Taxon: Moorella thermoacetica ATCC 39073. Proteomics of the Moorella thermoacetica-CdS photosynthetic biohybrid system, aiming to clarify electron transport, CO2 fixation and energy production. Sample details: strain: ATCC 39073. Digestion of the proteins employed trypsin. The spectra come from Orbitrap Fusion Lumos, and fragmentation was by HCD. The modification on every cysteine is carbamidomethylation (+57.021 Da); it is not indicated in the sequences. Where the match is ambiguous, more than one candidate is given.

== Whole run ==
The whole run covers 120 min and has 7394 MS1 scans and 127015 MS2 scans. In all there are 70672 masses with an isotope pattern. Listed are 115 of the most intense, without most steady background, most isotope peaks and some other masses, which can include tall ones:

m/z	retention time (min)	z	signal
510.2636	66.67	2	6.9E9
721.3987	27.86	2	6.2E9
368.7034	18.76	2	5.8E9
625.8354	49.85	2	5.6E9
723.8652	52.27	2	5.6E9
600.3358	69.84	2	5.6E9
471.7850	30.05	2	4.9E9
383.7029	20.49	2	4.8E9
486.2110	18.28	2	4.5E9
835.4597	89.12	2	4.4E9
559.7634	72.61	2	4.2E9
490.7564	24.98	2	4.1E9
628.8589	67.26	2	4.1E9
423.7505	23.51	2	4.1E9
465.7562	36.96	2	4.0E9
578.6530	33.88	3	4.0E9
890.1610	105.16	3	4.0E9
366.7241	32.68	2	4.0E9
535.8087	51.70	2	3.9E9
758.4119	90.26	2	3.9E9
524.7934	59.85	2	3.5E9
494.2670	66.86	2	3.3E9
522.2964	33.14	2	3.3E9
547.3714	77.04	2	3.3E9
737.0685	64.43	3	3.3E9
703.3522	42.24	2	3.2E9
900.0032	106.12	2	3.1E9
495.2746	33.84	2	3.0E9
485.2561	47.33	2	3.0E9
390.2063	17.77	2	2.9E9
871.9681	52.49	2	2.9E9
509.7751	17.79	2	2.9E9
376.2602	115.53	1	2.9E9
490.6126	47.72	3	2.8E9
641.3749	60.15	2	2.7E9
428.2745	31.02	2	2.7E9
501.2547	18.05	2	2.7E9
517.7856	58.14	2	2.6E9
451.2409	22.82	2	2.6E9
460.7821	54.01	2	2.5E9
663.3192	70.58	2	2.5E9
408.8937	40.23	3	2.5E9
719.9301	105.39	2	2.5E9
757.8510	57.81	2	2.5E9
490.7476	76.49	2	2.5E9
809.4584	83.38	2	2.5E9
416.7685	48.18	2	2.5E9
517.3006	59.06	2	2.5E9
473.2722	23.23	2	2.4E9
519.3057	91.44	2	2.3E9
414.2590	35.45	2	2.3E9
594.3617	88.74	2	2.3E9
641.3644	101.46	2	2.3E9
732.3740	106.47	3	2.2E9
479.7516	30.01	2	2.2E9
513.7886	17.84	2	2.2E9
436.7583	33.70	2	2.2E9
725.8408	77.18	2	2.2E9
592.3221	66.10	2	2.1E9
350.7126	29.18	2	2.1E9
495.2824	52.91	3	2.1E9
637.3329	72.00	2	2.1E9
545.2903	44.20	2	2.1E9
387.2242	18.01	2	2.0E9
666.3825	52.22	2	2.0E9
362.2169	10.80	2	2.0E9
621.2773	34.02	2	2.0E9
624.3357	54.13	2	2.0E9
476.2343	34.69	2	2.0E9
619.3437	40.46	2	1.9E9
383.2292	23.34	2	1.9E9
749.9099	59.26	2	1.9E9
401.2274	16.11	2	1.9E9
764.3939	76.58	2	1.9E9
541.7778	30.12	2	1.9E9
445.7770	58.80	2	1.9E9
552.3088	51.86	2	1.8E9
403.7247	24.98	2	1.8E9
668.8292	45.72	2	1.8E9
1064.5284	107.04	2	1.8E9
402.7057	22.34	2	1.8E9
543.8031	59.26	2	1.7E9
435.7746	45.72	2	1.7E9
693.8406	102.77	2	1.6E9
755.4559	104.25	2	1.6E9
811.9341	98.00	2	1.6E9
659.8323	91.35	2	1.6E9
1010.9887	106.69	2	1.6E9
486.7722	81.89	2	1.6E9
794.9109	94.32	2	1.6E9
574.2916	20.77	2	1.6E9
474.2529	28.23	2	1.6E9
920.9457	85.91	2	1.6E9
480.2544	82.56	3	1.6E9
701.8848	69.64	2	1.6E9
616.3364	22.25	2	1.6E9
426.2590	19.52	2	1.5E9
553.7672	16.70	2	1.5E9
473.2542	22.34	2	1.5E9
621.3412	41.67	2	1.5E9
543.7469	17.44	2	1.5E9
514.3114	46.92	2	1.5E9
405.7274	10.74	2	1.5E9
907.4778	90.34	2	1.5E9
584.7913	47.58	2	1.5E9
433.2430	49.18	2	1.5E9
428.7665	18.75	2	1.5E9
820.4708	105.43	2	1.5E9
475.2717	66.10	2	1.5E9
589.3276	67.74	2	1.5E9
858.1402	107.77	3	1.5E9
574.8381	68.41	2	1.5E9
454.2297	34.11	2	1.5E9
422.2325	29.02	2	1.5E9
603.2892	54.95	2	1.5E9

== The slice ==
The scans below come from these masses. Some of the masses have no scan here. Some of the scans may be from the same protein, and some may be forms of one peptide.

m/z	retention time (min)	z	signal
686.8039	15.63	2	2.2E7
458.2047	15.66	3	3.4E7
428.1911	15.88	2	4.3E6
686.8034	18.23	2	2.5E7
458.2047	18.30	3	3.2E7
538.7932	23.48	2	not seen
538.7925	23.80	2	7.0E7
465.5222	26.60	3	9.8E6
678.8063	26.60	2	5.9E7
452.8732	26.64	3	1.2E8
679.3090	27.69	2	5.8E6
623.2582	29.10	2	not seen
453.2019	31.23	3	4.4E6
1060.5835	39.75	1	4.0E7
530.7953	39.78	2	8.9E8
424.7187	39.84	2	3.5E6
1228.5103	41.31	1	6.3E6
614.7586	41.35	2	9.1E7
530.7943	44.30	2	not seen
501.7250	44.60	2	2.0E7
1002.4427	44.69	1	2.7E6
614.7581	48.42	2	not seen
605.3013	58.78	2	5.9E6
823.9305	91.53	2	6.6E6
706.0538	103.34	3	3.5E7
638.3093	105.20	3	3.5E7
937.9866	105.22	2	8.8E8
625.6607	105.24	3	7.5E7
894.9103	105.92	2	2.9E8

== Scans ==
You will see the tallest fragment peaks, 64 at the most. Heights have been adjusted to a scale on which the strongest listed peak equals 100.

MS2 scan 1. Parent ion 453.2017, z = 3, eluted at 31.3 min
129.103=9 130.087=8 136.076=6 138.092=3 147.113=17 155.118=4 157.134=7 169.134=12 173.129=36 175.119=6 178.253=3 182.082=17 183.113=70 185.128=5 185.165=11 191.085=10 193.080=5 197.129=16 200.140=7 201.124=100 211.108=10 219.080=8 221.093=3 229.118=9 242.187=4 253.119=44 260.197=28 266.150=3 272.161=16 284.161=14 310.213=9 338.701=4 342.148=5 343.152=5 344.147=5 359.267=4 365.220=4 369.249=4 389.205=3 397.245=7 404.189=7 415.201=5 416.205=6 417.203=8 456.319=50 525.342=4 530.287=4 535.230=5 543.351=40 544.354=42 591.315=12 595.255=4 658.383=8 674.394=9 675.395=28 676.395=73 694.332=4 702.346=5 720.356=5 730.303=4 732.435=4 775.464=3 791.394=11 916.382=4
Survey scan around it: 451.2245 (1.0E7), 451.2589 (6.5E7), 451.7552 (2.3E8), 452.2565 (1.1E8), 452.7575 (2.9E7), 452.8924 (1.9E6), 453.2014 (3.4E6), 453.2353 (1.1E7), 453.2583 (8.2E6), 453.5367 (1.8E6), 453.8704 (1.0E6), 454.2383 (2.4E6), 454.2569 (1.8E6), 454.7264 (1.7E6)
Matches:
  KGDMYVEMGGN[+0.9840]R 0.50
Protein: Carbon monoxide dehydrogenase/acetyl-CoA synthase subunit alpha (P27988), if the peptide is right
Assigned peaks:
m/z 175.119: y1 +R
m/z 404.189: y4 +GGN[+0.9840]
m/z 535.230: y5 +M
m/z 595.255: b5
m/z 136.076: imm Y

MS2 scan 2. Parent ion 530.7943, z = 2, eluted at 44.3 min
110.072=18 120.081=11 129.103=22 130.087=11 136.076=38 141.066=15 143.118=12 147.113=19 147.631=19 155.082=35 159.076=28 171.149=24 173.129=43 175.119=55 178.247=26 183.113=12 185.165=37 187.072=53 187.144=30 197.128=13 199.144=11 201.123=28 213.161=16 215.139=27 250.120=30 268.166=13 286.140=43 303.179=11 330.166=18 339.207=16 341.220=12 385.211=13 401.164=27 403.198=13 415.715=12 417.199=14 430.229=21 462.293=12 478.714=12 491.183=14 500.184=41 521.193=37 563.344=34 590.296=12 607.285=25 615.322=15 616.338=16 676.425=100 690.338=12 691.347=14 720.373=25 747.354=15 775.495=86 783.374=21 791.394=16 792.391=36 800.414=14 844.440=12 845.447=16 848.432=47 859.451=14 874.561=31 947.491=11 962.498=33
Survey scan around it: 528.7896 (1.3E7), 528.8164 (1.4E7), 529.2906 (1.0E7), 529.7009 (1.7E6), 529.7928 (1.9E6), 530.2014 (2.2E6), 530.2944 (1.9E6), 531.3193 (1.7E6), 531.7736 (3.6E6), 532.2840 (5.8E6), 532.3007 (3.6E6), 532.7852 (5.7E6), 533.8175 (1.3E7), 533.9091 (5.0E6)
Matches:
  IVQIAMETR 0.99
Protein: Carbon monoxide dehydrogenase/acetyl-CoA synthase subunit alpha (P27988)
Assigned peaks:
m/z 175.119: y1 +R
m/z 607.285: y5
m/z 720.373: y6 +I
m/z 848.432: y7 +Q
m/z 947.491: y8 +V
m/z 213.161: b2 +IV
m/z 341.220: b3 +Q
m/z 415.715: y7-H2O 2+
m/z 185.165: a2
Likely also present: GEVVITTLTK (2+), giving y1 147.113, b2 187.072, b3 286.140, b4 385.211, y4 462.293, y5 563.344, y6 676.425, y7 775.495, y8 874.561

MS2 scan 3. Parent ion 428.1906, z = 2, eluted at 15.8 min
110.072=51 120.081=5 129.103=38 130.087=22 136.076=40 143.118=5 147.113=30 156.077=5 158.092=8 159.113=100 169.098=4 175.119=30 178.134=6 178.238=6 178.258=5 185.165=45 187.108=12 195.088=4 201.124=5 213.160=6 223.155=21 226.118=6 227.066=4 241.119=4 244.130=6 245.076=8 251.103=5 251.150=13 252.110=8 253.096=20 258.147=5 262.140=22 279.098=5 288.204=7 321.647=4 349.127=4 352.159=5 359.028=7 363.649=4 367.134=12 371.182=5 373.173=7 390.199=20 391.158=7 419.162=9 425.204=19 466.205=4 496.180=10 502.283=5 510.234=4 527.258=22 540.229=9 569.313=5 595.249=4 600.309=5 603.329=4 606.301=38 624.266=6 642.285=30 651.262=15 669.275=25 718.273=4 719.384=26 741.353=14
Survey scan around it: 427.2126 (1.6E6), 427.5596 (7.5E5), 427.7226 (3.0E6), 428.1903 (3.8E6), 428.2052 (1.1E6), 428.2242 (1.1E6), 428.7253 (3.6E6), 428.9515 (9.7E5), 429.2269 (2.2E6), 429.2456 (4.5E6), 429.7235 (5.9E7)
Matches:
  SVEDYDK 0.99
Protein: Carbon monoxide dehydrogenase/acetyl-CoA synthase subunit alpha (P27988)
Assigned peaks:
m/z 147.113: y1 +K
m/z 262.140: y2 +D
m/z 425.204: y3 +Y
m/z 540.229: y4 +D
m/z 669.275: y5 +E
m/z 187.108: b2 +SV
m/z 129.103: y1-H2O
m/z 130.087: y1-NH3
m/z 244.130: y2-H2O
m/z 651.262: y5-H2O
m/z 169.098: b2-H2O
m/z 159.113: a2
m/z 136.076: imm Y

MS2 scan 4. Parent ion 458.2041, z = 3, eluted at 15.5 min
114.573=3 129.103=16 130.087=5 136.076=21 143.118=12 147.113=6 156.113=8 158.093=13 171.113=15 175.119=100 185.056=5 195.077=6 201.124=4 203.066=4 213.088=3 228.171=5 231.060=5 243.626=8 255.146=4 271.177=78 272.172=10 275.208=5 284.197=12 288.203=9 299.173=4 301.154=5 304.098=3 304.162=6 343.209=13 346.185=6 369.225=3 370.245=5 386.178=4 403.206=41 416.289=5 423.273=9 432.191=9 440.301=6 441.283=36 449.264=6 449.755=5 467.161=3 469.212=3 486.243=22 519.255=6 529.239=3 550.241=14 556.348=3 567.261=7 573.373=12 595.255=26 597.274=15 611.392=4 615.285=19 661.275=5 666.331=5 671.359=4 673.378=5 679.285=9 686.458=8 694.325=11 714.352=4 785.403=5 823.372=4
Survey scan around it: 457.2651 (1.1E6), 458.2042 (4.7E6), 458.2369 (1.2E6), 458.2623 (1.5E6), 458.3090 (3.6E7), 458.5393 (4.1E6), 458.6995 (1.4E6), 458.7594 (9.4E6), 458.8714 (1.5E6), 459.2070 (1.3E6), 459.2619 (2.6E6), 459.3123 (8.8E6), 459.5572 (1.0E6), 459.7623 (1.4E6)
Matches:
  KGDMYVEM[+15.9949]GGNR 0.99
Protein: Carbon monoxide dehydrogenase/acetyl-CoA synthase subunit alpha (P27988)
Assigned peaks:
m/z 175.119: y1 +R
m/z 346.185: y3 +GN
m/z 403.206: y4 +G
m/z 550.241: y5 +M[+15.9949]
m/z 679.285: y6 +E
m/z 301.154: b3 +KGD
m/z 432.191: b4 +M
m/z 595.255: b5 +Y
m/z 694.325: b6 +V
m/z 823.372: b7 +E
m/z 158.093: y1-NH3
m/z 386.178: y4-NH3
m/z 486.243: y5-CH4SO
m/z 615.285: y6-CH4SO
m/z 661.275: y6-H2O
m/z 714.352: y7-CH4SO
m/z 567.261: a5
m/z 666.331: a6
m/z 304.098: internal GDM
m/z 467.161: internal GDMY
m/z 136.076: imm Y

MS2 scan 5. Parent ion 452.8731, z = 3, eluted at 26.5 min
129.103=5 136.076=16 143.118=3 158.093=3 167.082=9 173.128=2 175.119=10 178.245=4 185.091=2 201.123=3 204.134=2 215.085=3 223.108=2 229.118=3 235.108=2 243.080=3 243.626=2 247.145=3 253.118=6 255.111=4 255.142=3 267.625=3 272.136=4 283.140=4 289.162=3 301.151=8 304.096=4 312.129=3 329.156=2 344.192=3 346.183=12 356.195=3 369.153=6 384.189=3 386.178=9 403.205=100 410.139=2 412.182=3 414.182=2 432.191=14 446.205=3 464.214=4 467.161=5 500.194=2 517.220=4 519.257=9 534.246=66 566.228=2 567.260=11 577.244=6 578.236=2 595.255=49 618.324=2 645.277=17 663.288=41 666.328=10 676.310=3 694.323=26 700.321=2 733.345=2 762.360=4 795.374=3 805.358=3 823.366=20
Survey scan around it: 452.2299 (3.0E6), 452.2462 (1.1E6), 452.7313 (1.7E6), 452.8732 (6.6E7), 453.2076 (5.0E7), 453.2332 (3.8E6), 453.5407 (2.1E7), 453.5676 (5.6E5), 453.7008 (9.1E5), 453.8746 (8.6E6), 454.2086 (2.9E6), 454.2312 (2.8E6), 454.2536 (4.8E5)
Compared with scan 4, this peptide measures about 15.99 Da lighter. Recurring here: that scan's b3, b4, b5, b6, b7, y1, y3 and y4. Shifted by that mass: that scan's y5 to 534.246, y6 to 663.288.
Matches:
  KGDMYVEMGGNR 0.99
Protein: Carbon monoxide dehydrogenase/acetyl-CoA synthase subunit alpha (P27988)
Assigned peaks:
m/z 175.119: y1 +R
m/z 289.162: y2 +N
m/z 346.183: y3 +G
m/z 403.205: y4 +G
m/z 534.246: y5 +M
m/z 267.625: y5 2+
m/z 663.288: y6 +E
m/z 762.360: y7 +V
m/z 301.151: b3 +KGD
m/z 432.191: b4 +M
m/z 595.255: b5 +Y
m/z 694.323: b6 +V
m/z 823.366: b7 +E
m/z 158.093: y1-NH3
m/z 272.136: y2-NH3
m/z 329.156: y3-NH3
m/z 386.178: y4-NH3
m/z 517.220: y5-NH3
m/z 645.277: y6-H2O
m/z 283.140: b3-H2O
m/z 414.182: b4-H2O
m/z 577.244: b5-H2O
m/z 676.310: b6-H2O
m/z 805.358: b7-H2O
m/z 567.260: a5
m/z 666.328: a6
m/z 795.374: a7
m/z 201.123: internal VE-CO
m/z 229.118: internal VE
m/z 304.096: internal GDM
m/z 410.139: internal DMY
m/z 467.161: internal GDMY
m/z 136.076: imm Y

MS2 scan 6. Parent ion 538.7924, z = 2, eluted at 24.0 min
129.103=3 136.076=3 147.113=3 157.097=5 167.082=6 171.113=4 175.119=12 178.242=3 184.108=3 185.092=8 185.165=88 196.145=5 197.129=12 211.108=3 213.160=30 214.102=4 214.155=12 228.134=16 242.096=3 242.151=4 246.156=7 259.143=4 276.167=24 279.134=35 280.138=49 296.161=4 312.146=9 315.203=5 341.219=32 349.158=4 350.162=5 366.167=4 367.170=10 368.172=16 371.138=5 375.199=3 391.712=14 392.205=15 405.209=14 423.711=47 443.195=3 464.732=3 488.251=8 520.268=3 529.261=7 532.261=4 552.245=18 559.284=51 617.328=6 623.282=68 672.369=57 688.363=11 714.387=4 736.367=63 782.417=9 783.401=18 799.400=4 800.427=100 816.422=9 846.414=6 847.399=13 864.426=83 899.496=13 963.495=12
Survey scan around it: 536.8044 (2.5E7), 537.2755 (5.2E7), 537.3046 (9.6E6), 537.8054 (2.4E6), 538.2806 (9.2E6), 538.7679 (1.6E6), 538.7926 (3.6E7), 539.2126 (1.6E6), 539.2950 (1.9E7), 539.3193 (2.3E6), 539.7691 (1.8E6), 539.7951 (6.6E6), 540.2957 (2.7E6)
Against scan 2, this peptide measures about 16.00 Da heavier. The peaks in common include that scan's b2, b3 and y1. Moved by the same mass: scan 2's y5 to 623.282, y6 to 736.367, y7 to 864.426, y8 to 963.495.
Matches:
  IVQIAM[+15.9949]ETR 0.99
Protein: Carbon monoxide dehydrogenase/acetyl-CoA synthase subunit alpha (P27988)
Assigned peaks:
m/z 175.119: y1 +R
m/z 276.167: y2 +T
m/z 405.209: y3 +E
m/z 552.245: y4 +M[+15.9949]
m/z 623.282: y5 +A
m/z 312.146: y5 2+
m/z 736.367: y6 +I
m/z 864.426: y7 +Q
m/z 963.495: y8 +V
m/z 213.160: b2 +IV
m/z 341.219: b3 +Q
m/z 672.369: b6 +IAM[+15.9949]
m/z 259.143: y2-NH3
m/z 559.284: y5-CH4SO
m/z 800.427: y7-CH4SO
m/z 846.414: y7-H2O
m/z 847.399: y7-NH3
m/z 423.711: y7-H2O 2+
m/z 899.496: y8-CH4SO
m/z 783.401: b7-H2O
m/z 185.165: a2
m/z 214.155: internal QI-CO
m/z 228.134: internal VQ
m/z 242.151: internal QI
Likely also present: QMQAELEAR (2+), giving y2 246.156, y3 375.199, y5 617.328, y6 688.363, y7 816.422

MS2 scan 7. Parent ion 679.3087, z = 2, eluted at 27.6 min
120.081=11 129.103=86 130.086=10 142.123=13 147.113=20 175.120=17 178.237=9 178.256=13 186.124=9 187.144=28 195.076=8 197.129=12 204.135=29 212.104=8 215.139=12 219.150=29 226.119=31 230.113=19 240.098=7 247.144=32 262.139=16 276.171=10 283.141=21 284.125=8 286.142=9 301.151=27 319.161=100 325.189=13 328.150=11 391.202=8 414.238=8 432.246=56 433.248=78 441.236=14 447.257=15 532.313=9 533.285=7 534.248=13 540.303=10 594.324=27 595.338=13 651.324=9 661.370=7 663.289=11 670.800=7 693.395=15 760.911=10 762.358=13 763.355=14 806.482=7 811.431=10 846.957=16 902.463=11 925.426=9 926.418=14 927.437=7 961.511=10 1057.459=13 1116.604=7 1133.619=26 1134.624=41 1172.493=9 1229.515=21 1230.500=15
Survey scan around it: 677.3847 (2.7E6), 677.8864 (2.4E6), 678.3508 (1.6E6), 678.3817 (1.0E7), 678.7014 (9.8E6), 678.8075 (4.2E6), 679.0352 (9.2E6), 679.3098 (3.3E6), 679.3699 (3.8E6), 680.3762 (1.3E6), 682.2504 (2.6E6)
Matches:
  KGDMYVEMGGNR as its M+1 isotope 0.90
Protein: Carbon monoxide dehydrogenase/acetyl-CoA synthase subunit alpha (P27988)
Assigned peaks:
m/z 175.120: y1 +R
m/z 534.248: y5
m/z 663.289: y6 +E
m/z 762.358: y7 +V
m/z 925.426: y8 +Y
m/z 186.124: b2 +KG
m/z 301.151: b3 +D
m/z 283.141: b3-H2O
m/z 284.125: b3-NH3
m/z 763.355: y7 isotope

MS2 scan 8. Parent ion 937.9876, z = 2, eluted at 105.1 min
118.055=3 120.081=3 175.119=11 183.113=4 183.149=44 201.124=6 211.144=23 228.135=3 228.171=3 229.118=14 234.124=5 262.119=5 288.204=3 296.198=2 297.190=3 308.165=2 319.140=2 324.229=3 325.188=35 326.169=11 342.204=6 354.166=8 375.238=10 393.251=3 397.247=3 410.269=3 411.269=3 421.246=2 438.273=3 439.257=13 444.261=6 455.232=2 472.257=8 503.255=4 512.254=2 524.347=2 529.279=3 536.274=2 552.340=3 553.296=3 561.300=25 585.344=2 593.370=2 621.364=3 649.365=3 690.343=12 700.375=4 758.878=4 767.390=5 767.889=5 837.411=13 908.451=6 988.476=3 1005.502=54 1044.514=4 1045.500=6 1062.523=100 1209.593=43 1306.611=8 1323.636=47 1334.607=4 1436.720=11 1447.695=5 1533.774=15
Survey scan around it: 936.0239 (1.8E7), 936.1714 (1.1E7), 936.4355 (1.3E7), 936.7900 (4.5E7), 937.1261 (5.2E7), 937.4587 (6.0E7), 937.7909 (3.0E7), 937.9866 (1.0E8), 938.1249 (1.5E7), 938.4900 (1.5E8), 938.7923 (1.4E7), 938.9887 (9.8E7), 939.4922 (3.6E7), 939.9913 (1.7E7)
Matches:
  LDLPINFGPAFEGESIR 0.99
Protein: Carbon monoxide dehydrogenase/acetyl-CoA synthase subunit alpha (P27988)
Assigned peaks:
m/z 175.119: y1 +R
m/z 288.204: y2 +I
m/z 375.238: y3 +S
m/z 561.300: y5 +GE
m/z 690.343: y6 +E
m/z 837.411: y7 +F
m/z 908.451: y8 +A
m/z 1005.502: y9 +P
m/z 503.255: y9 2+
m/z 1062.523: y10 +G
m/z 1209.593: y11 +F
m/z 1323.636: y12 +N
m/z 1436.720: y13 +I
m/z 1533.774: y14 +P
m/z 767.390: y14 2+
m/z 229.118: b2 +LD
m/z 342.204: b3 +L
m/z 439.257: b4 +P
m/z 552.340: b5 +I
m/z 988.476: y9-NH3
m/z 1044.514: y10-H2O
m/z 1045.500: y10-NH3
m/z 1306.611: y12-NH3
m/z 758.878: y14-NH3 2+
m/z 421.246: b4-H2O
m/z 201.124: a2
m/z 524.347: a5
m/z 183.149: internal LP-CO
m/z 211.144: internal LP
m/z 228.135: internal IN
m/z 234.124: internal NF-CO
m/z 262.119: internal NF
m/z 319.140: internal NFG
m/z 324.229: internal LPI
m/z 325.188: internal PIN
m/z 438.273: internal LPIN
m/z 472.257: internal PINF
m/z 529.279: internal PINFG
m/z 120.081: imm F
m/z 767.889: y14 2+ isotope

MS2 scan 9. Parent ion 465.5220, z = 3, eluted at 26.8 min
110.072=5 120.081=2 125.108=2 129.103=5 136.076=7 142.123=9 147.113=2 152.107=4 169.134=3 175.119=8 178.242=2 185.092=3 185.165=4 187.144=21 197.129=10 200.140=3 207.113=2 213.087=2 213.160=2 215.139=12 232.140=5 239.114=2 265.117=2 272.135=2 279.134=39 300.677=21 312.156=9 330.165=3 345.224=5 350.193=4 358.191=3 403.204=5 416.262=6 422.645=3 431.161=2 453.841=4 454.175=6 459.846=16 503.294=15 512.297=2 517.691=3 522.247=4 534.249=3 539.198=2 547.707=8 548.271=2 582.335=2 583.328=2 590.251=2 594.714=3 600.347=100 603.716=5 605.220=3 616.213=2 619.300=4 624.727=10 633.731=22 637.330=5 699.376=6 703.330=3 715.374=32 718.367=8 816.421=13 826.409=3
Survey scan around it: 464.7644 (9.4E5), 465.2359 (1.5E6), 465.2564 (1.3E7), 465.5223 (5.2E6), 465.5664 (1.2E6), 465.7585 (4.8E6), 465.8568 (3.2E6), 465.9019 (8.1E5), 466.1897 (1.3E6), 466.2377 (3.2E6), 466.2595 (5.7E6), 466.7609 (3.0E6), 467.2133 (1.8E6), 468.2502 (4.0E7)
Relative to scan 5, the neutral mass is about 37.95 Da heavier. Shared peaks include that scan's y1, y4 and y5.
Matches:
  KGDMYVEMGGNR with a calcium ion in place of two protons (+37.947 Da); the site is not settled 0.90
Protein: Carbon monoxide dehydrogenase/acetyl-CoA synthase subunit alpha (P27988)
Assigned peaks:
m/z 175.119: y1 +R
m/z 403.204: y4 +GGN
m/z 534.249: y5 +M
m/z 547.707: y9 2+
m/z 605.220: y10 2+ +D
m/z 633.731: y11 2+ +G
m/z 431.161: b7 2+
m/z 272.135: y2-NH3
m/z 539.198: y9-NH3 2+
m/z 624.727: y11-H2O 2+
m/z 422.645: b7-NH3 2+
m/z 459.846: p-NH3 3+
m/z 136.076: imm Y

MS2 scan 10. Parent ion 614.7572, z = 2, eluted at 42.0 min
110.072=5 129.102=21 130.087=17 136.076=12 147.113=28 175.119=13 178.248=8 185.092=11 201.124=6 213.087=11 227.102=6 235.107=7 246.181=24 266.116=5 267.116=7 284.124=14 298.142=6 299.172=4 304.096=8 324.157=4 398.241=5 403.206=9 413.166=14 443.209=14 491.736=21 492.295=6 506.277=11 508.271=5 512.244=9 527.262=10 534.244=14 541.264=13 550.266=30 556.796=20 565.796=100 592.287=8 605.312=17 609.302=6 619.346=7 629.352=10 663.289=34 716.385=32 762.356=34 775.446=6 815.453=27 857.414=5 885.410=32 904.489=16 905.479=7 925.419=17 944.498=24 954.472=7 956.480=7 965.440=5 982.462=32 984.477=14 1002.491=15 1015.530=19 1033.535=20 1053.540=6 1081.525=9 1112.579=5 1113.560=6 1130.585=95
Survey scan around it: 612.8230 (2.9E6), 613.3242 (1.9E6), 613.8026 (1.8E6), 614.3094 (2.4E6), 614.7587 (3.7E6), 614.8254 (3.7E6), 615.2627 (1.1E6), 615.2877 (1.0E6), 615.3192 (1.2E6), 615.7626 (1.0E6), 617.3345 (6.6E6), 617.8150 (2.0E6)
Against scan 5, the neutral mass is about 128.10 Da lighter. Shared peaks include that scan's y1, y4, y5, y6 and y7. Shifted by that mass: that scan's b4 to 304.096 (b3 here).
Matches:
  GDMYVEMGGNR 0.90
Protein: Carbon monoxide dehydrogenase/acetyl-CoA synthase subunit alpha (P27988)
Assigned peaks:
m/z 175.119: y1 +R
m/z 403.206: y4 +GGN
m/z 534.244: y5 +M
m/z 663.289: y6 +E
m/z 762.356: y7 +V
m/z 925.419: y8 +Y
m/z 304.096: b3 +GDM
m/z 136.076: imm Y

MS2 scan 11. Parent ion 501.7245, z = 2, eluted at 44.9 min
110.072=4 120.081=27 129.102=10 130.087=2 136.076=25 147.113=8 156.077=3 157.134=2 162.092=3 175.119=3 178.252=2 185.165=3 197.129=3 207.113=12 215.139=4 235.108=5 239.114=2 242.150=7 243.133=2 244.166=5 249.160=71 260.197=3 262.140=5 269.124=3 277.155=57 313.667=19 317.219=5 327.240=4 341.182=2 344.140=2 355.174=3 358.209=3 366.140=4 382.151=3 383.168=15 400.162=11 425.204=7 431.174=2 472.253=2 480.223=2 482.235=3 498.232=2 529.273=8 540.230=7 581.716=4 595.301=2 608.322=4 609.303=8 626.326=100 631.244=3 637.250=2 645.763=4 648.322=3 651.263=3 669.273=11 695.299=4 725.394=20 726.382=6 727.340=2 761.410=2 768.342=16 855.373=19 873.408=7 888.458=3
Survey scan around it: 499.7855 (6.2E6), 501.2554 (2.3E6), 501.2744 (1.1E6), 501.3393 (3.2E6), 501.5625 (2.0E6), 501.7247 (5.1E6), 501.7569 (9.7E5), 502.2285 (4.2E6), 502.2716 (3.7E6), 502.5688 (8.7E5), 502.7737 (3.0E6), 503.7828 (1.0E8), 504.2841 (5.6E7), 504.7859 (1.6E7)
Relative to scan 3, this peptide measures about 147.07 Da heavier. The peaks in common include scan 3's y1, y2, y3, y4 and y5.
Matches:
  FSVEDYDK 0.99
Protein: Carbon monoxide dehydrogenase/acetyl-CoA synthase subunit alpha (P27988)
Assigned peaks:
m/z 147.113: y1 +K
m/z 262.140: y2 +D
m/z 425.204: y3 +Y
m/z 540.230: y4 +D
m/z 669.273: y5 +E
m/z 768.342: y6 +V
m/z 855.373: y7 +S
m/z 235.108: b2 +FS
m/z 129.102: y1-H2O
m/z 130.087: y1-NH3
m/z 651.263: y5-H2O
m/z 207.113: a2
m/z 431.174: internal SVED
m/z 120.081: imm F
m/z 136.076: imm Y

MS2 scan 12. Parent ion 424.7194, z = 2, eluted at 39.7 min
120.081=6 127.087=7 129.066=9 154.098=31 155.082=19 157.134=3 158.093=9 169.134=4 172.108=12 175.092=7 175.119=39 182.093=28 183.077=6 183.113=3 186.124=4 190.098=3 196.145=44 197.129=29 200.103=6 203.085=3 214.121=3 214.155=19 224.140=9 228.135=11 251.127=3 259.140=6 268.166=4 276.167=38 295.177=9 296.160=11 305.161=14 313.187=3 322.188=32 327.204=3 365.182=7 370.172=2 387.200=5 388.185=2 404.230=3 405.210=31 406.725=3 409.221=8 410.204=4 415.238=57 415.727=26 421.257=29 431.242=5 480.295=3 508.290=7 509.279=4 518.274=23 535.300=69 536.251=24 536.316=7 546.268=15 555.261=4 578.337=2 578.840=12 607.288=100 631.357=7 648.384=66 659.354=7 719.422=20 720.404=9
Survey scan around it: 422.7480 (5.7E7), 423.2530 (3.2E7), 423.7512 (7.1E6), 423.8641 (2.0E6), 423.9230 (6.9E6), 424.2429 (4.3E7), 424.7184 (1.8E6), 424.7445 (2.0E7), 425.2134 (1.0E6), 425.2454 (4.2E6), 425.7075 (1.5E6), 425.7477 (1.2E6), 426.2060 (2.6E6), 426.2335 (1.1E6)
Relative to scan 6, the neutral mass is about 228.15 Da lighter. The peaks in common include scan 6's y1, y2 and y3.
Matches:
  QIAMETR 0.99
Protein: Carbon monoxide dehydrogenase/acetyl-CoA synthase subunit alpha (P27988)
Assigned peaks:
m/z 175.119: y1 +R
m/z 276.167: y2 +T
m/z 405.210: y3 +E
m/z 536.251: y4 +M
m/z 607.288: y5 +A
m/z 313.187: b3 +QIA
m/z 158.093: y1-NH3
m/z 259.140: y2-NH3
m/z 387.200: y3-H2O
m/z 388.185: y3-NH3
m/z 224.140: b2-H2O
m/z 295.177: b3-H2O
m/z 296.160: b3-NH3
m/z 555.261: b5-H2O
m/z 214.155: a2

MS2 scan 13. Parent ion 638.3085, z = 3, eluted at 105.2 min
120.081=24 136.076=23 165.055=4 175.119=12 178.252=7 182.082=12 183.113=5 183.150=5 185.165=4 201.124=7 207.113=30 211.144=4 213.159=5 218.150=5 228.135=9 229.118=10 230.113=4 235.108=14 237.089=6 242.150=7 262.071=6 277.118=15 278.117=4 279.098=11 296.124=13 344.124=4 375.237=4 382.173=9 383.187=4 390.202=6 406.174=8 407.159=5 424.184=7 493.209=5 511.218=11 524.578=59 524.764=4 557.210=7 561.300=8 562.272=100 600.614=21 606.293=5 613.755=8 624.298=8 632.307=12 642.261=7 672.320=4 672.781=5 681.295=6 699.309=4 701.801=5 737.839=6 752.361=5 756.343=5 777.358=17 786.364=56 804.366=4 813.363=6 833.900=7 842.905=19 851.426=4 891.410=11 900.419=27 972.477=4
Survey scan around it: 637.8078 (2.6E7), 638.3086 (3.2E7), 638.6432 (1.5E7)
Against scan 8, this peptide measures about 37.94 Da heavier. The peaks in common include scan 8's b2, y1, y3 and y5. Shifted by that mass, divided by the ion's charge: scan 8's y14 2+ to 786.364.
Matches:
  LDLPINFGPAFEGESIR plus a calcium ion in place of two protons (+37.947 Da), site not determined 0.90
Protein: Carbon monoxide dehydrogenase/acetyl-CoA synthase subunit alpha (P27988)
Assigned peaks:
m/z 175.119: y1 +R
m/z 375.237: y3 +SI
m/z 561.300: y5 +GE
m/z 681.295: y12 2+
m/z 737.839: y13 2+ +I
m/z 786.364: y14 2+ +P
m/z 524.578: y14 3+
m/z 842.905: y15 2+ +L
m/z 562.272: y15 3+
m/z 900.419: y16 2+ +D
m/z 600.614: y16 3+
m/z 229.118: b2 +LD
m/z 672.781: y12-NH3 2+
m/z 777.358: y14-H2O 2+
m/z 833.900: y15-H2O 2+
m/z 891.410: y16-H2O 2+
m/z 201.124: a2
m/z 632.307: p-H2O 3+
m/z 120.081: imm F

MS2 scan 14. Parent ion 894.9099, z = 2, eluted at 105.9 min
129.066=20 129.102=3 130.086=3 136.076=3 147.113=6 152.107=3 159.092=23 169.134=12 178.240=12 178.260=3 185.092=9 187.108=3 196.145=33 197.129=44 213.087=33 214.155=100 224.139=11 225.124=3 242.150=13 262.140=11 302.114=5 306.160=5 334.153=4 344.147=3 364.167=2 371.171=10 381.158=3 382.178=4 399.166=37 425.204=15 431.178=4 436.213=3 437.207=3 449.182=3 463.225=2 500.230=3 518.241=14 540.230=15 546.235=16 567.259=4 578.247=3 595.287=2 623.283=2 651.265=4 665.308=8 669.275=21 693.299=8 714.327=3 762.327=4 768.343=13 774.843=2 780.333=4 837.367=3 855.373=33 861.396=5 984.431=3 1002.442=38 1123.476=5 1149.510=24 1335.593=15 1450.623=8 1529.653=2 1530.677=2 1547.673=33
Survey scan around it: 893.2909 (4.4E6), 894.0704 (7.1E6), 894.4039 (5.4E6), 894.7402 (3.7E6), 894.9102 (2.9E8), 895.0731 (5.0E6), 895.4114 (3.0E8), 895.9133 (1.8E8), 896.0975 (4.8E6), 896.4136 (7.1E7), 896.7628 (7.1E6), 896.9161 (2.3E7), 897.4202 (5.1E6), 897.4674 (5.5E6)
Relative to scan 11, this peptide measures about 786.37 Da heavier. Recurring here: that scan's y1, y2, y3, y4, y5, y6 and y7.
Matches:
  QIPDWFFSVEDYDK 0.99
Protein: Carbon monoxide dehydrogenase/acetyl-CoA synthase subunit alpha (P27988)
Assigned peaks:
m/z 147.113: y1 +K
m/z 262.140: y2 +D
m/z 425.204: y3 +Y
m/z 540.230: y4 +D
m/z 669.275: y5 +E
m/z 768.343: y6 +V
m/z 855.373: y7 +S
m/z 1002.442: y8 +F
m/z 1149.510: y9 +F
m/z 1335.593: y10 +W
m/z 1450.623: y11 +D
m/z 1547.673: y12 +P
m/z 242.150: b2 +QI
m/z 129.102: y1-H2O
m/z 130.086: y1-NH3
m/z 651.265: y5-H2O
m/z 837.367: y7-H2O
m/z 984.431: y8-H2O
m/z 1529.653: y12-H2O
m/z 224.139: b2-H2O
m/z 225.124: b2-NH3
m/z 437.207: b4-NH3
m/z 623.283: b5-NH3
m/z 214.155: a2
m/z 185.092: internal PD-CO
m/z 187.108: internal SV
m/z 213.087: internal PD
m/z 302.114: internal DW
m/z 306.160: internal WF-CO
m/z 334.153: internal WF
m/z 344.147: internal VED
m/z 364.167: internal FFS-H2O
m/z 382.178: internal FFS
m/z 399.166: internal PDW
m/z 431.178: internal SVED
m/z 449.182: internal DWF
m/z 546.235: internal PDWF
m/z 780.333: internal PDWFFS
m/z 136.076: imm Y
m/z 159.092: imm W

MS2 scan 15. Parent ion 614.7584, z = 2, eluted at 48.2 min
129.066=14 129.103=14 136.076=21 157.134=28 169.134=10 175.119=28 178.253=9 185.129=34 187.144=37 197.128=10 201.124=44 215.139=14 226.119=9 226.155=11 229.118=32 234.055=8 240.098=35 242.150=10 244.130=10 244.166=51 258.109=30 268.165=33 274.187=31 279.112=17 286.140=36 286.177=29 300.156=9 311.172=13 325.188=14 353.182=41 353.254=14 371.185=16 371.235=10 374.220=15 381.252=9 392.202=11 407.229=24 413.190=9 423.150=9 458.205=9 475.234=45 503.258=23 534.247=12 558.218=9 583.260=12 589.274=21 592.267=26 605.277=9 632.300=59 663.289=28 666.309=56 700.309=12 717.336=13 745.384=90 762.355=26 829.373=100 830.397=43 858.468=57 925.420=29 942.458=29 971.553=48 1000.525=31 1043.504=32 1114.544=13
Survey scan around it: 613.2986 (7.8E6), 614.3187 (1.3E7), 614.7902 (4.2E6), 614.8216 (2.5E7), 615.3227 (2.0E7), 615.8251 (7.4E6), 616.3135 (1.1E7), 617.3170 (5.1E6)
The same precursor as scan 10, but 6 min later. The peaks in common include scan 10's y1, y5, y6, y7 and y8.
Matches:
  GDMYVEMGGNR 0.90
Protein: Carbon monoxide dehydrogenase/acetyl-CoA synthase subunit alpha (P27988)
Assigned peaks:
m/z 175.119: y1 +R
m/z 534.247: y5
m/z 663.289: y6 +E
m/z 762.355: y7 +V
m/z 925.420: y8 +Y
m/z 136.076: imm Y
Likely also present: EQLLLEEGAAR (2+), giving b2 258.109, y5 503.258, y6 632.300, y7 745.384, y8 858.468, y9 971.553

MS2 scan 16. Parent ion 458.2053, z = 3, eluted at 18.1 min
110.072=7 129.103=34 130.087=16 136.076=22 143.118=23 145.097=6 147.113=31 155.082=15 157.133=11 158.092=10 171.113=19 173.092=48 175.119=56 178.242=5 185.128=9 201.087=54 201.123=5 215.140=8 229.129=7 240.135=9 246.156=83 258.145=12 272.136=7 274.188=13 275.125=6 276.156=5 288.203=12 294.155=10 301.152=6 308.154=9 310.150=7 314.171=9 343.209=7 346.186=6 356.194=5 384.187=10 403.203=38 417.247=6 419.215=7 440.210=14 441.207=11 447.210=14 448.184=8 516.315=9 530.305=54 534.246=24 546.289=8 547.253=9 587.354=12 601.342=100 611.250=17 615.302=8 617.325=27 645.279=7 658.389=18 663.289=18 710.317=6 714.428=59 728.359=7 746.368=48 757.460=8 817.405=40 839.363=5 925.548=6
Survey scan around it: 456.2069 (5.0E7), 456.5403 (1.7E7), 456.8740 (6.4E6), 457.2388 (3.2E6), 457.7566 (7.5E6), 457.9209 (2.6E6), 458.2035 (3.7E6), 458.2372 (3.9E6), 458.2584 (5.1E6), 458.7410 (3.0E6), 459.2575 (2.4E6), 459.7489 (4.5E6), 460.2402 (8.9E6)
Same precursor as scan 4, but 3 min later. A modification may sit on another residue here, which would move the fragments between the two sites. The peaks in common include that scan's b3, y1, y3 and y4.
Matches:
  KGDM[+15.9949]YVEMGGNR 0.99
Protein: Carbon monoxide dehydrogenase/acetyl-CoA synthase subunit alpha (P27988)
Assigned peaks:
m/z 175.119: y1 +R
m/z 346.186: y3 +GN
m/z 403.203: y4 +G
m/z 534.246: y5 +M
m/z 663.289: y6 +E
m/z 301.152: b3 +KGD
m/z 448.184: b4 +M[+15.9949]
m/z 611.250: b5 +Y
m/z 710.317: b6 +V
m/z 839.363: b7 +E
m/z 158.092: y1-NH3
m/z 272.136: y2-NH3
m/z 645.279: y6-H2O
m/z 384.187: b4-CH4SO
m/z 547.253: b5-CH4SO
m/z 136.076: imm Y
Likely also present: TAHHPAVAALEVR (3+), giving b2 173.092, y2 274.188, b3 310.150, b4 447.210, y4 516.315, y5 587.354, b6 615.302, y6 658.389, y7 757.460, y9 925.548

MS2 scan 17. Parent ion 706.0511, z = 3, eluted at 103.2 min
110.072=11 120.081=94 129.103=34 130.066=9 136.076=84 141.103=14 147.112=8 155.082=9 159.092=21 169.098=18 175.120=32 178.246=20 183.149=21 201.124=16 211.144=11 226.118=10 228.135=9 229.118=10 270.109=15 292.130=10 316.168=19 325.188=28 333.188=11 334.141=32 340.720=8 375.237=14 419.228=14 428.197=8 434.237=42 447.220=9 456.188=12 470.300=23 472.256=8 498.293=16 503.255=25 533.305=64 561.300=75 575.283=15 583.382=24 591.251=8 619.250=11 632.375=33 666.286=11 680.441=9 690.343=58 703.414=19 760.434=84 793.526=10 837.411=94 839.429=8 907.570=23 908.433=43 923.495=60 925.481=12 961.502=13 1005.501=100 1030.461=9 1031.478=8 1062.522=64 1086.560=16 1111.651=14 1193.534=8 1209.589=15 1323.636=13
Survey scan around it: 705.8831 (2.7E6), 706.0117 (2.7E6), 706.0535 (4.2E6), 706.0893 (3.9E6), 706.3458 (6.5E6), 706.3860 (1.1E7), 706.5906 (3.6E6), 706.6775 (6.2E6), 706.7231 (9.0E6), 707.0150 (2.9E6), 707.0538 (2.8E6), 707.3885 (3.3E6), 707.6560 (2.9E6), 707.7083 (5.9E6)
Compared with scan 8, the neutral mass is about 241.17 Da heavier. Recurring here: that scan's y5, y6, y7, y9, y9 2+, y10, y11 and y12. Moved by the same mass: that scan's b2 to 470.300 (b4 here), b3 to 583.382 (b5 here), b4 to 680.441 (b6 here), b5 to 793.526 (b7 here).
Matches:
  IKLDLPINFGPAFEGESIR 0.99
Protein: Carbon monoxide dehydrogenase/acetyl-CoA synthase subunit alpha (P27988)
Assigned peaks:
m/z 175.120: y1 +R
m/z 375.237: y3 +SI
m/z 561.300: y5 +GE
m/z 690.343: y6 +E
m/z 837.411: y7 +F
m/z 1005.501: y9 +PA
m/z 503.255: y9 2+
m/z 1062.522: y10 +G
m/z 1209.589: y11 +F
m/z 1323.636: y12 +N
m/z 470.300: b4
m/z 583.382: b5 +L
m/z 680.441: b6 +P
m/z 340.720: b6 2+
m/z 793.526: b7 +I
m/z 907.570: b8 +N
m/z 1111.651: b10 +FG
m/z 141.103: internal PA-CO
m/z 155.082: internal GP
m/z 169.098: internal PA
m/z 183.149: internal LP-CO
m/z 201.124: internal SI
m/z 211.144: internal LP
m/z 226.118: internal GPA
m/z 228.135: internal IN
m/z 229.118: internal LD
m/z 316.168: internal PAF
m/z 325.188: internal PIN
m/z 334.141: internal FEG
m/z 472.256: internal PINF
m/z 120.081: imm F

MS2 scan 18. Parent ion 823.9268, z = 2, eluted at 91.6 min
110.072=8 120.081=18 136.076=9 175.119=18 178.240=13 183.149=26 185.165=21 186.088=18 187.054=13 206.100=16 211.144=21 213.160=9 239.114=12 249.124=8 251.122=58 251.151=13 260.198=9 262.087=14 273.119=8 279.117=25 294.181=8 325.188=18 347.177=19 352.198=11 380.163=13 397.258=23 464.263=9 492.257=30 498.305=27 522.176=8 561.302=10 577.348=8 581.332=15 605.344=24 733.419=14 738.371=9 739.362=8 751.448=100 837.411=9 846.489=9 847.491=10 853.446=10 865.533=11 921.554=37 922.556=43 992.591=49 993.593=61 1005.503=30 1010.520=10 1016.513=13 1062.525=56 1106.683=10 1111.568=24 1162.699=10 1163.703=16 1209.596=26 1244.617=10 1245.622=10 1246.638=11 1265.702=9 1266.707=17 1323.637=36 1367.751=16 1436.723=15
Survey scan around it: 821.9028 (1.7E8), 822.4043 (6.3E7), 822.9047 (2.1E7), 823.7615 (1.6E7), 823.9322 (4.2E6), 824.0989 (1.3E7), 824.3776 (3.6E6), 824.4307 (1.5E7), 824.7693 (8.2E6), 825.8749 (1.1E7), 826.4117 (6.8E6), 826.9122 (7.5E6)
Against scan 8, this peptide measures about 228.12 Da lighter. Shared peaks include scan 8's y1, y5, y7, y9, y10, y11, y12 and y13.
Matches:
  LPINFGPAFEGESIR 0.99
Protein: Carbon monoxide dehydrogenase/acetyl-CoA synthase subunit alpha (P27988)
Assigned peaks:
m/z 175.119: y1 +R
m/z 561.302: y5
m/z 837.411: y7 +FE
m/z 1005.503: y9 +PA
m/z 1062.525: y10 +G
m/z 1209.596: y11 +F
m/z 1323.637: y12 +N
m/z 1436.723: y13 +I
m/z 211.144: b2 +LP
m/z 183.149: a2
m/z 325.188: internal PIN
m/z 120.081: imm F

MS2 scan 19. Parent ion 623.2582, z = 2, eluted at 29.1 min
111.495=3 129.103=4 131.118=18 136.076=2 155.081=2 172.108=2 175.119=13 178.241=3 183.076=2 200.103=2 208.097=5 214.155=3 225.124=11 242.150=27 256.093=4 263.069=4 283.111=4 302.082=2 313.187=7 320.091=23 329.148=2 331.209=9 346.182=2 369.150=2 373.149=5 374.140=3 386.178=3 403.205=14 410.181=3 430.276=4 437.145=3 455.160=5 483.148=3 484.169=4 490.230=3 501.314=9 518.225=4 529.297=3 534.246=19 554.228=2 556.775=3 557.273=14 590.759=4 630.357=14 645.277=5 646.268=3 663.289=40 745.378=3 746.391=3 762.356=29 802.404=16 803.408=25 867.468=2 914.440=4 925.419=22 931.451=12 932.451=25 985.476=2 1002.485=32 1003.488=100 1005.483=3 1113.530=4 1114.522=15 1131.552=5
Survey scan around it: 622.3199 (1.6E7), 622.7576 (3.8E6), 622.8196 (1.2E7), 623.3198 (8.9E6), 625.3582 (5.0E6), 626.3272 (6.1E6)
Matches:
  GDM[+15.9949]YVEMGGNR as its M+1 isotope 0.99
Protein: Carbon monoxide dehydrogenase/acetyl-CoA synthase subunit alpha (P27988)
Assigned peaks:
m/z 175.119: y1 +R
m/z 346.182: y3 +GN
m/z 403.205: y4 +G
m/z 534.246: y5 +M
m/z 663.289: y6 +E
m/z 762.356: y7 +V
m/z 925.419: y8 +Y
m/z 320.091: b3 +GDM[+15.9949]
m/z 386.178: y4-NH3
m/z 645.277: y6-H2O
m/z 646.268: y6-NH3
m/z 256.093: b3-CH4SO
m/z 302.082: b3-H2O
m/z 518.225: b5-CH4SO
m/z 590.759: p-CH4SO 2+
m/z 136.076: imm Y

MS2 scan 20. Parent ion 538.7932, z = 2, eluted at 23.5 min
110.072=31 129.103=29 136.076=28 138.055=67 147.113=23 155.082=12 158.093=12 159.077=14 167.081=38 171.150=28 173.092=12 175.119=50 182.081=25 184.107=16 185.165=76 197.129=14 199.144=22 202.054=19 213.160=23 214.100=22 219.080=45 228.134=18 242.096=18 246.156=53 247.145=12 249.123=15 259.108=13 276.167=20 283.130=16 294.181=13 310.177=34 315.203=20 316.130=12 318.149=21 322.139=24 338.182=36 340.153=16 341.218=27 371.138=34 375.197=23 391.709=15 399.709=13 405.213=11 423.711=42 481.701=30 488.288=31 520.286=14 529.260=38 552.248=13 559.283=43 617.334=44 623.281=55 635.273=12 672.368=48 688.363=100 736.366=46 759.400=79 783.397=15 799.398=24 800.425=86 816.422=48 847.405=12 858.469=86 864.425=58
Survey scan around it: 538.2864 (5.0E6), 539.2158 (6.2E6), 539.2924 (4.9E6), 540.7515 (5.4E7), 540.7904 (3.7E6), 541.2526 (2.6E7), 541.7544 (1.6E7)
Same precursor as scan 6 and at about the same time. Recurring here: that scan's b3, y1, y2, y3, y4, y5, y6 and y7.
Matches:
  IVQIAM[+15.9949]ETR 0.99
Protein: Carbon monoxide dehydrogenase/acetyl-CoA synthase subunit alpha (P27988)
Assigned peaks:
m/z 175.119: y1 +R
m/z 276.167: y2 +T
m/z 405.213: y3 +E
m/z 552.248: y4 +M[+15.9949]
m/z 623.281: y5 +A
m/z 736.366: y6 +I
m/z 864.425: y7 +Q
m/z 213.160: b2 +IV
m/z 341.218: b3 +Q
m/z 158.093: y1-NH3
m/z 559.283: y5-CH4SO
m/z 672.368: y6-CH4SO
m/z 800.425: y7-CH4SO
m/z 847.405: y7-NH3
m/z 423.711: y7-H2O 2+
m/z 185.165: a2

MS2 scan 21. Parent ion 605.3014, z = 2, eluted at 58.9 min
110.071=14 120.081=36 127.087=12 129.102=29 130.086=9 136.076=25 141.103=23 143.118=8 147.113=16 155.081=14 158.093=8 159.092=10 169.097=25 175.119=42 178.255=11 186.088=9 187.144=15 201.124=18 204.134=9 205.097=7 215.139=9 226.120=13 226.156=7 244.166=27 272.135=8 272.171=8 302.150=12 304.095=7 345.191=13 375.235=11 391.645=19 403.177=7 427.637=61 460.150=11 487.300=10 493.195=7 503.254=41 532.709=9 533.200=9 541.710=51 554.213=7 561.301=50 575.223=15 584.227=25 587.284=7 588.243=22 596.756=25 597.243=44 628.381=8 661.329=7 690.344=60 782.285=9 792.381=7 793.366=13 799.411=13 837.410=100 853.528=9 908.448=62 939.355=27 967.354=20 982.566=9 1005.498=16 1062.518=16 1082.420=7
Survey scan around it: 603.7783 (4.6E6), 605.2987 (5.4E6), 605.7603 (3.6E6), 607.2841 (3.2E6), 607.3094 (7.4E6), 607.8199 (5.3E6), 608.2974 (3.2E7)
Compared with scan 18, this peptide measures about 437.25 Da lighter. The peaks in common include that scan's y1, y5, y7, y9 and y10.
Matches:
  FGPAFEGESIR 0.99
Protein: Carbon monoxide dehydrogenase/acetyl-CoA synthase subunit alpha (P27988)
Assigned peaks:
m/z 175.119: y1 +R
m/z 375.235: y3 +SI
m/z 561.301: y5 +GE
m/z 690.344: y6 +E
m/z 837.410: y7 +F
m/z 908.448: y8 +A
m/z 1005.498: y9 +P
m/z 503.254: y9 2+
m/z 1062.518: y10 +G
m/z 205.097: b2 +FG
m/z 302.150: b3 +P
m/z 158.093: y1-NH3
m/z 226.120: internal GPA
m/z 120.081: imm F

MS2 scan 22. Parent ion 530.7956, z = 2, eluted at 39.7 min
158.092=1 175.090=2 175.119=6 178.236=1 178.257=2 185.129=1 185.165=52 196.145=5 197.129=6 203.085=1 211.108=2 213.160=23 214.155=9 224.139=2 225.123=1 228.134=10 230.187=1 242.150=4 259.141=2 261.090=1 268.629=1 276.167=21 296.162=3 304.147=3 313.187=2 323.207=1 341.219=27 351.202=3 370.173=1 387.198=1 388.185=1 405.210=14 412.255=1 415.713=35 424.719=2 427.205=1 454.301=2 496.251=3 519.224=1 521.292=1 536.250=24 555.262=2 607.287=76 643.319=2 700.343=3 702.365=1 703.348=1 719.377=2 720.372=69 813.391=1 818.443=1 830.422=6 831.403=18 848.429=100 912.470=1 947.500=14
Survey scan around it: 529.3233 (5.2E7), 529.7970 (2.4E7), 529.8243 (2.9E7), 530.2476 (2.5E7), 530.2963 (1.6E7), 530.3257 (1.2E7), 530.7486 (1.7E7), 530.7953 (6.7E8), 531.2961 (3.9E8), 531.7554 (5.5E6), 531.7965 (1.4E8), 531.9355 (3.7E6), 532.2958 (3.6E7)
Same precursor as scan 2, but 5 min earlier. The peaks in common include scan 2's b2, b3, y1, y5, y6, y7 and y8.
Matches:
  IVQIAMETR 0.99
Protein: Carbon monoxide dehydrogenase/acetyl-CoA synthase subunit alpha (P27988)
Assigned peaks:
m/z 175.119: y1 +R
m/z 276.167: y2 +T
m/z 405.210: y3 +E
m/z 536.250: y4 +M
m/z 268.629: y4 2+
m/z 607.287: y5 +A
m/z 304.147: y5 2+
m/z 720.372: y6 +I
m/z 848.429: y7 +Q
m/z 424.719: y7 2+
m/z 947.500: y8 +V
m/z 213.160: b2 +IV
m/z 341.219: b3 +Q
m/z 454.301: b4 +I
m/z 158.092: y1-NH3
m/z 259.141: y2-NH3
m/z 387.198: y3-H2O
m/z 388.185: y3-NH3
m/z 519.224: y4-NH3
m/z 702.365: y6-H2O
m/z 703.348: y6-NH3
m/z 830.422: y7-H2O
m/z 831.403: y7-NH3
m/z 415.713: y7-H2O 2+
m/z 323.207: b3-H2O
m/z 185.165: a2
m/z 175.090: internal AM-CO
m/z 185.129: internal IA
m/z 203.085: internal AM
m/z 214.155: internal QI-CO
m/z 228.134: internal VQ
m/z 242.150: internal QI
m/z 261.090: internal ME
m/z 313.187: internal QIA
m/z 412.255: internal VQIA

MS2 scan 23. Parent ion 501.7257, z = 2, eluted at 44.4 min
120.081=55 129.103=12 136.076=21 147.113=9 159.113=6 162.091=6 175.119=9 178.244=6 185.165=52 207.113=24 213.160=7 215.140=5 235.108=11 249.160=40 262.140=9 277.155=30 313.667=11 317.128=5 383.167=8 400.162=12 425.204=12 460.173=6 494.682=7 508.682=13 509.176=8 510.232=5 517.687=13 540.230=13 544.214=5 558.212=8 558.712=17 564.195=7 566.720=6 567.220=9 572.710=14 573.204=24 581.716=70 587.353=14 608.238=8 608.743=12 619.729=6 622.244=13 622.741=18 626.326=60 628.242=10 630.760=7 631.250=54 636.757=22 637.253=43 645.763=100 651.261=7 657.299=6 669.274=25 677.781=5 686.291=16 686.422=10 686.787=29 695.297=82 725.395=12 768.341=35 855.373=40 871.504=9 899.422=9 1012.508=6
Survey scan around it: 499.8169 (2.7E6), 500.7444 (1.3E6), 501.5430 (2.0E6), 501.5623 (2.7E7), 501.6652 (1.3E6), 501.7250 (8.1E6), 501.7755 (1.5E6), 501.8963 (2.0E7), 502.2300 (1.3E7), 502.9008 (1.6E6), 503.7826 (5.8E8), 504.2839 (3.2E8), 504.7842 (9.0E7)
The same precursor as scan 11 and at about the same time. Shared peaks include scan 11's b2, y1, y2, y3, y4, y5, y6 and y7.
Matches:
  FSVEDYDK 0.99
Protein: Carbon monoxide dehydrogenase/acetyl-CoA synthase subunit alpha (P27988)
Assigned peaks:
m/z 147.113: y1 +K
m/z 262.140: y2 +D
m/z 425.204: y3 +Y
m/z 540.230: y4 +D
m/z 669.274: y5 +E
m/z 768.341: y6 +V
m/z 855.373: y7 +S
m/z 235.108: b2 +FS
m/z 129.103: y1-H2O
m/z 651.261: y5-H2O
m/z 207.113: a2
m/z 120.081: imm F
m/z 136.076: imm Y

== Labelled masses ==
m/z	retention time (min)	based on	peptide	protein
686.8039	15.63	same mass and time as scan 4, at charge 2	KGDMYVEM[+15.9949]GGNR	Carbon monoxide dehydrogenase/acetyl-CoA synthase subunit alpha (P27988)
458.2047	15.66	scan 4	KGDMYVEM[+15.9949]GGNR	Carbon monoxide dehydrogenase/acetyl-CoA synthase subunit alpha (P27988)
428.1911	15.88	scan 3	SVEDYDK	Carbon monoxide dehydrogenase/acetyl-CoA synthase subunit alpha (P27988)
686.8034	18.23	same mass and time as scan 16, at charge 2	KGDM[+15.9949]YVEMGGNR	Carbon monoxide dehydrogenase/acetyl-CoA synthase subunit alpha (P27988)
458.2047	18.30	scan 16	KGDM[+15.9949]YVEMGGNR	Carbon monoxide dehydrogenase/acetyl-CoA synthase subunit alpha (P27988)
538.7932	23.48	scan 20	IVQIAM[+15.9949]ETR	Carbon monoxide dehydrogenase/acetyl-CoA synthase subunit alpha (P27988)
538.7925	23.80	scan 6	IVQIAM[+15.9949]ETR	Carbon monoxide dehydrogenase/acetyl-CoA synthase subunit alpha (P27988)
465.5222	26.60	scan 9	KGDMYVEMGGNR with a calcium ion in place of two protons (+37.947 Da) (unlocalised)	Carbon monoxide dehydrogenase/acetyl-CoA synthase subunit alpha (P27988)
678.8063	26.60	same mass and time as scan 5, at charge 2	KGDMYVEMGGNR	Carbon monoxide dehydrogenase/acetyl-CoA synthase subunit alpha (P27988)
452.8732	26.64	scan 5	KGDMYVEMGGNR	Carbon monoxide dehydrogenase/acetyl-CoA synthase subunit alpha (P27988)
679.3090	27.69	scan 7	KGDMYVEMGGNR as its M+1 isotope	Carbon monoxide dehydrogenase/acetyl-CoA synthase subunit alpha (P27988)
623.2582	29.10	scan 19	GDM[+15.9949]YVEMGGNR as its M+1 isotope	Carbon monoxide dehydrogenase/acetyl-CoA synthase subunit alpha (P27988)
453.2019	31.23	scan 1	KGDMYVEMGGN[+0.9840]R (uncertain)	Carbon monoxide dehydrogenase/acetyl-CoA synthase subunit alpha (P27988), if the peptide is right
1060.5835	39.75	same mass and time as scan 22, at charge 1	IVQIAMETR	Carbon monoxide dehydrogenase/acetyl-CoA synthase subunit alpha (P27988)
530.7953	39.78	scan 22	IVQIAMETR	Carbon monoxide dehydrogenase/acetyl-CoA synthase subunit alpha (P27988)
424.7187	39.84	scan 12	QIAMETR	Carbon monoxide dehydrogenase/acetyl-CoA synthase subunit alpha (P27988)
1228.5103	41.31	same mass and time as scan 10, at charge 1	GDMYVEMGGNR	Carbon monoxide dehydrogenase/acetyl-CoA synthase subunit alpha (P27988)
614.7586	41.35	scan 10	GDMYVEMGGNR	Carbon monoxide dehydrogenase/acetyl-CoA synthase subunit alpha (P27988)
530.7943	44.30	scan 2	IVQIAMETR	Carbon monoxide dehydrogenase/acetyl-CoA synthase subunit alpha (P27988)
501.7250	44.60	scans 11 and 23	FSVEDYDK	Carbon monoxide dehydrogenase/acetyl-CoA synthase subunit alpha (P27988)
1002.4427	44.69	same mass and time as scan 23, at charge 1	FSVEDYDK	Carbon monoxide dehydrogenase/acetyl-CoA synthase subunit alpha (P27988)
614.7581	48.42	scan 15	GDMYVEMGGNR	Carbon monoxide dehydrogenase/acetyl-CoA synthase subunit alpha (P27988)
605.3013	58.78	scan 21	FGPAFEGESIR	Carbon monoxide dehydrogenase/acetyl-CoA synthase subunit alpha (P27988)
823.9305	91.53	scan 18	LPINFGPAFEGESIR	Carbon monoxide dehydrogenase/acetyl-CoA synthase subunit alpha (P27988)
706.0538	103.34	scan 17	IKLDLPINFGPAFEGESIR	Carbon monoxide dehydrogenase/acetyl-CoA synthase subunit alpha (P27988)
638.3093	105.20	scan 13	LDLPINFGPAFEGESIR with a calcium ion in place of two protons (+37.947 Da) (unlocalised)	Carbon monoxide dehydrogenase/acetyl-CoA synthase subunit alpha (P27988)
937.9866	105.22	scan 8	LDLPINFGPAFEGESIR	Carbon monoxide dehydrogenase/acetyl-CoA synthase subunit alpha (P27988)
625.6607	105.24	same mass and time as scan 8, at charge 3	LDLPINFGPAFEGESIR	Carbon monoxide dehydrogenase/acetyl-CoA synthase subunit alpha (P27988)
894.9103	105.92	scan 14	QIPDWFFSVEDYDK	Carbon monoxide dehydrogenase/acetyl-CoA synthase subunit alpha (P27988)

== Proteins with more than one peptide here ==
- Scans 2, 3, 4, 5, 6, 7, 8, 9, 10, 11, 12, 13, 14, 15, 16, 17, 18, 19, 20, 21, 22 and 23: 11 peptides of Carbon monoxide dehydrogenase/acetyl-CoA synthase subunit alpha (P27988). These scans cover residues 287-309 and 316-346 of its 729 residues. Scan 1 may belong here too.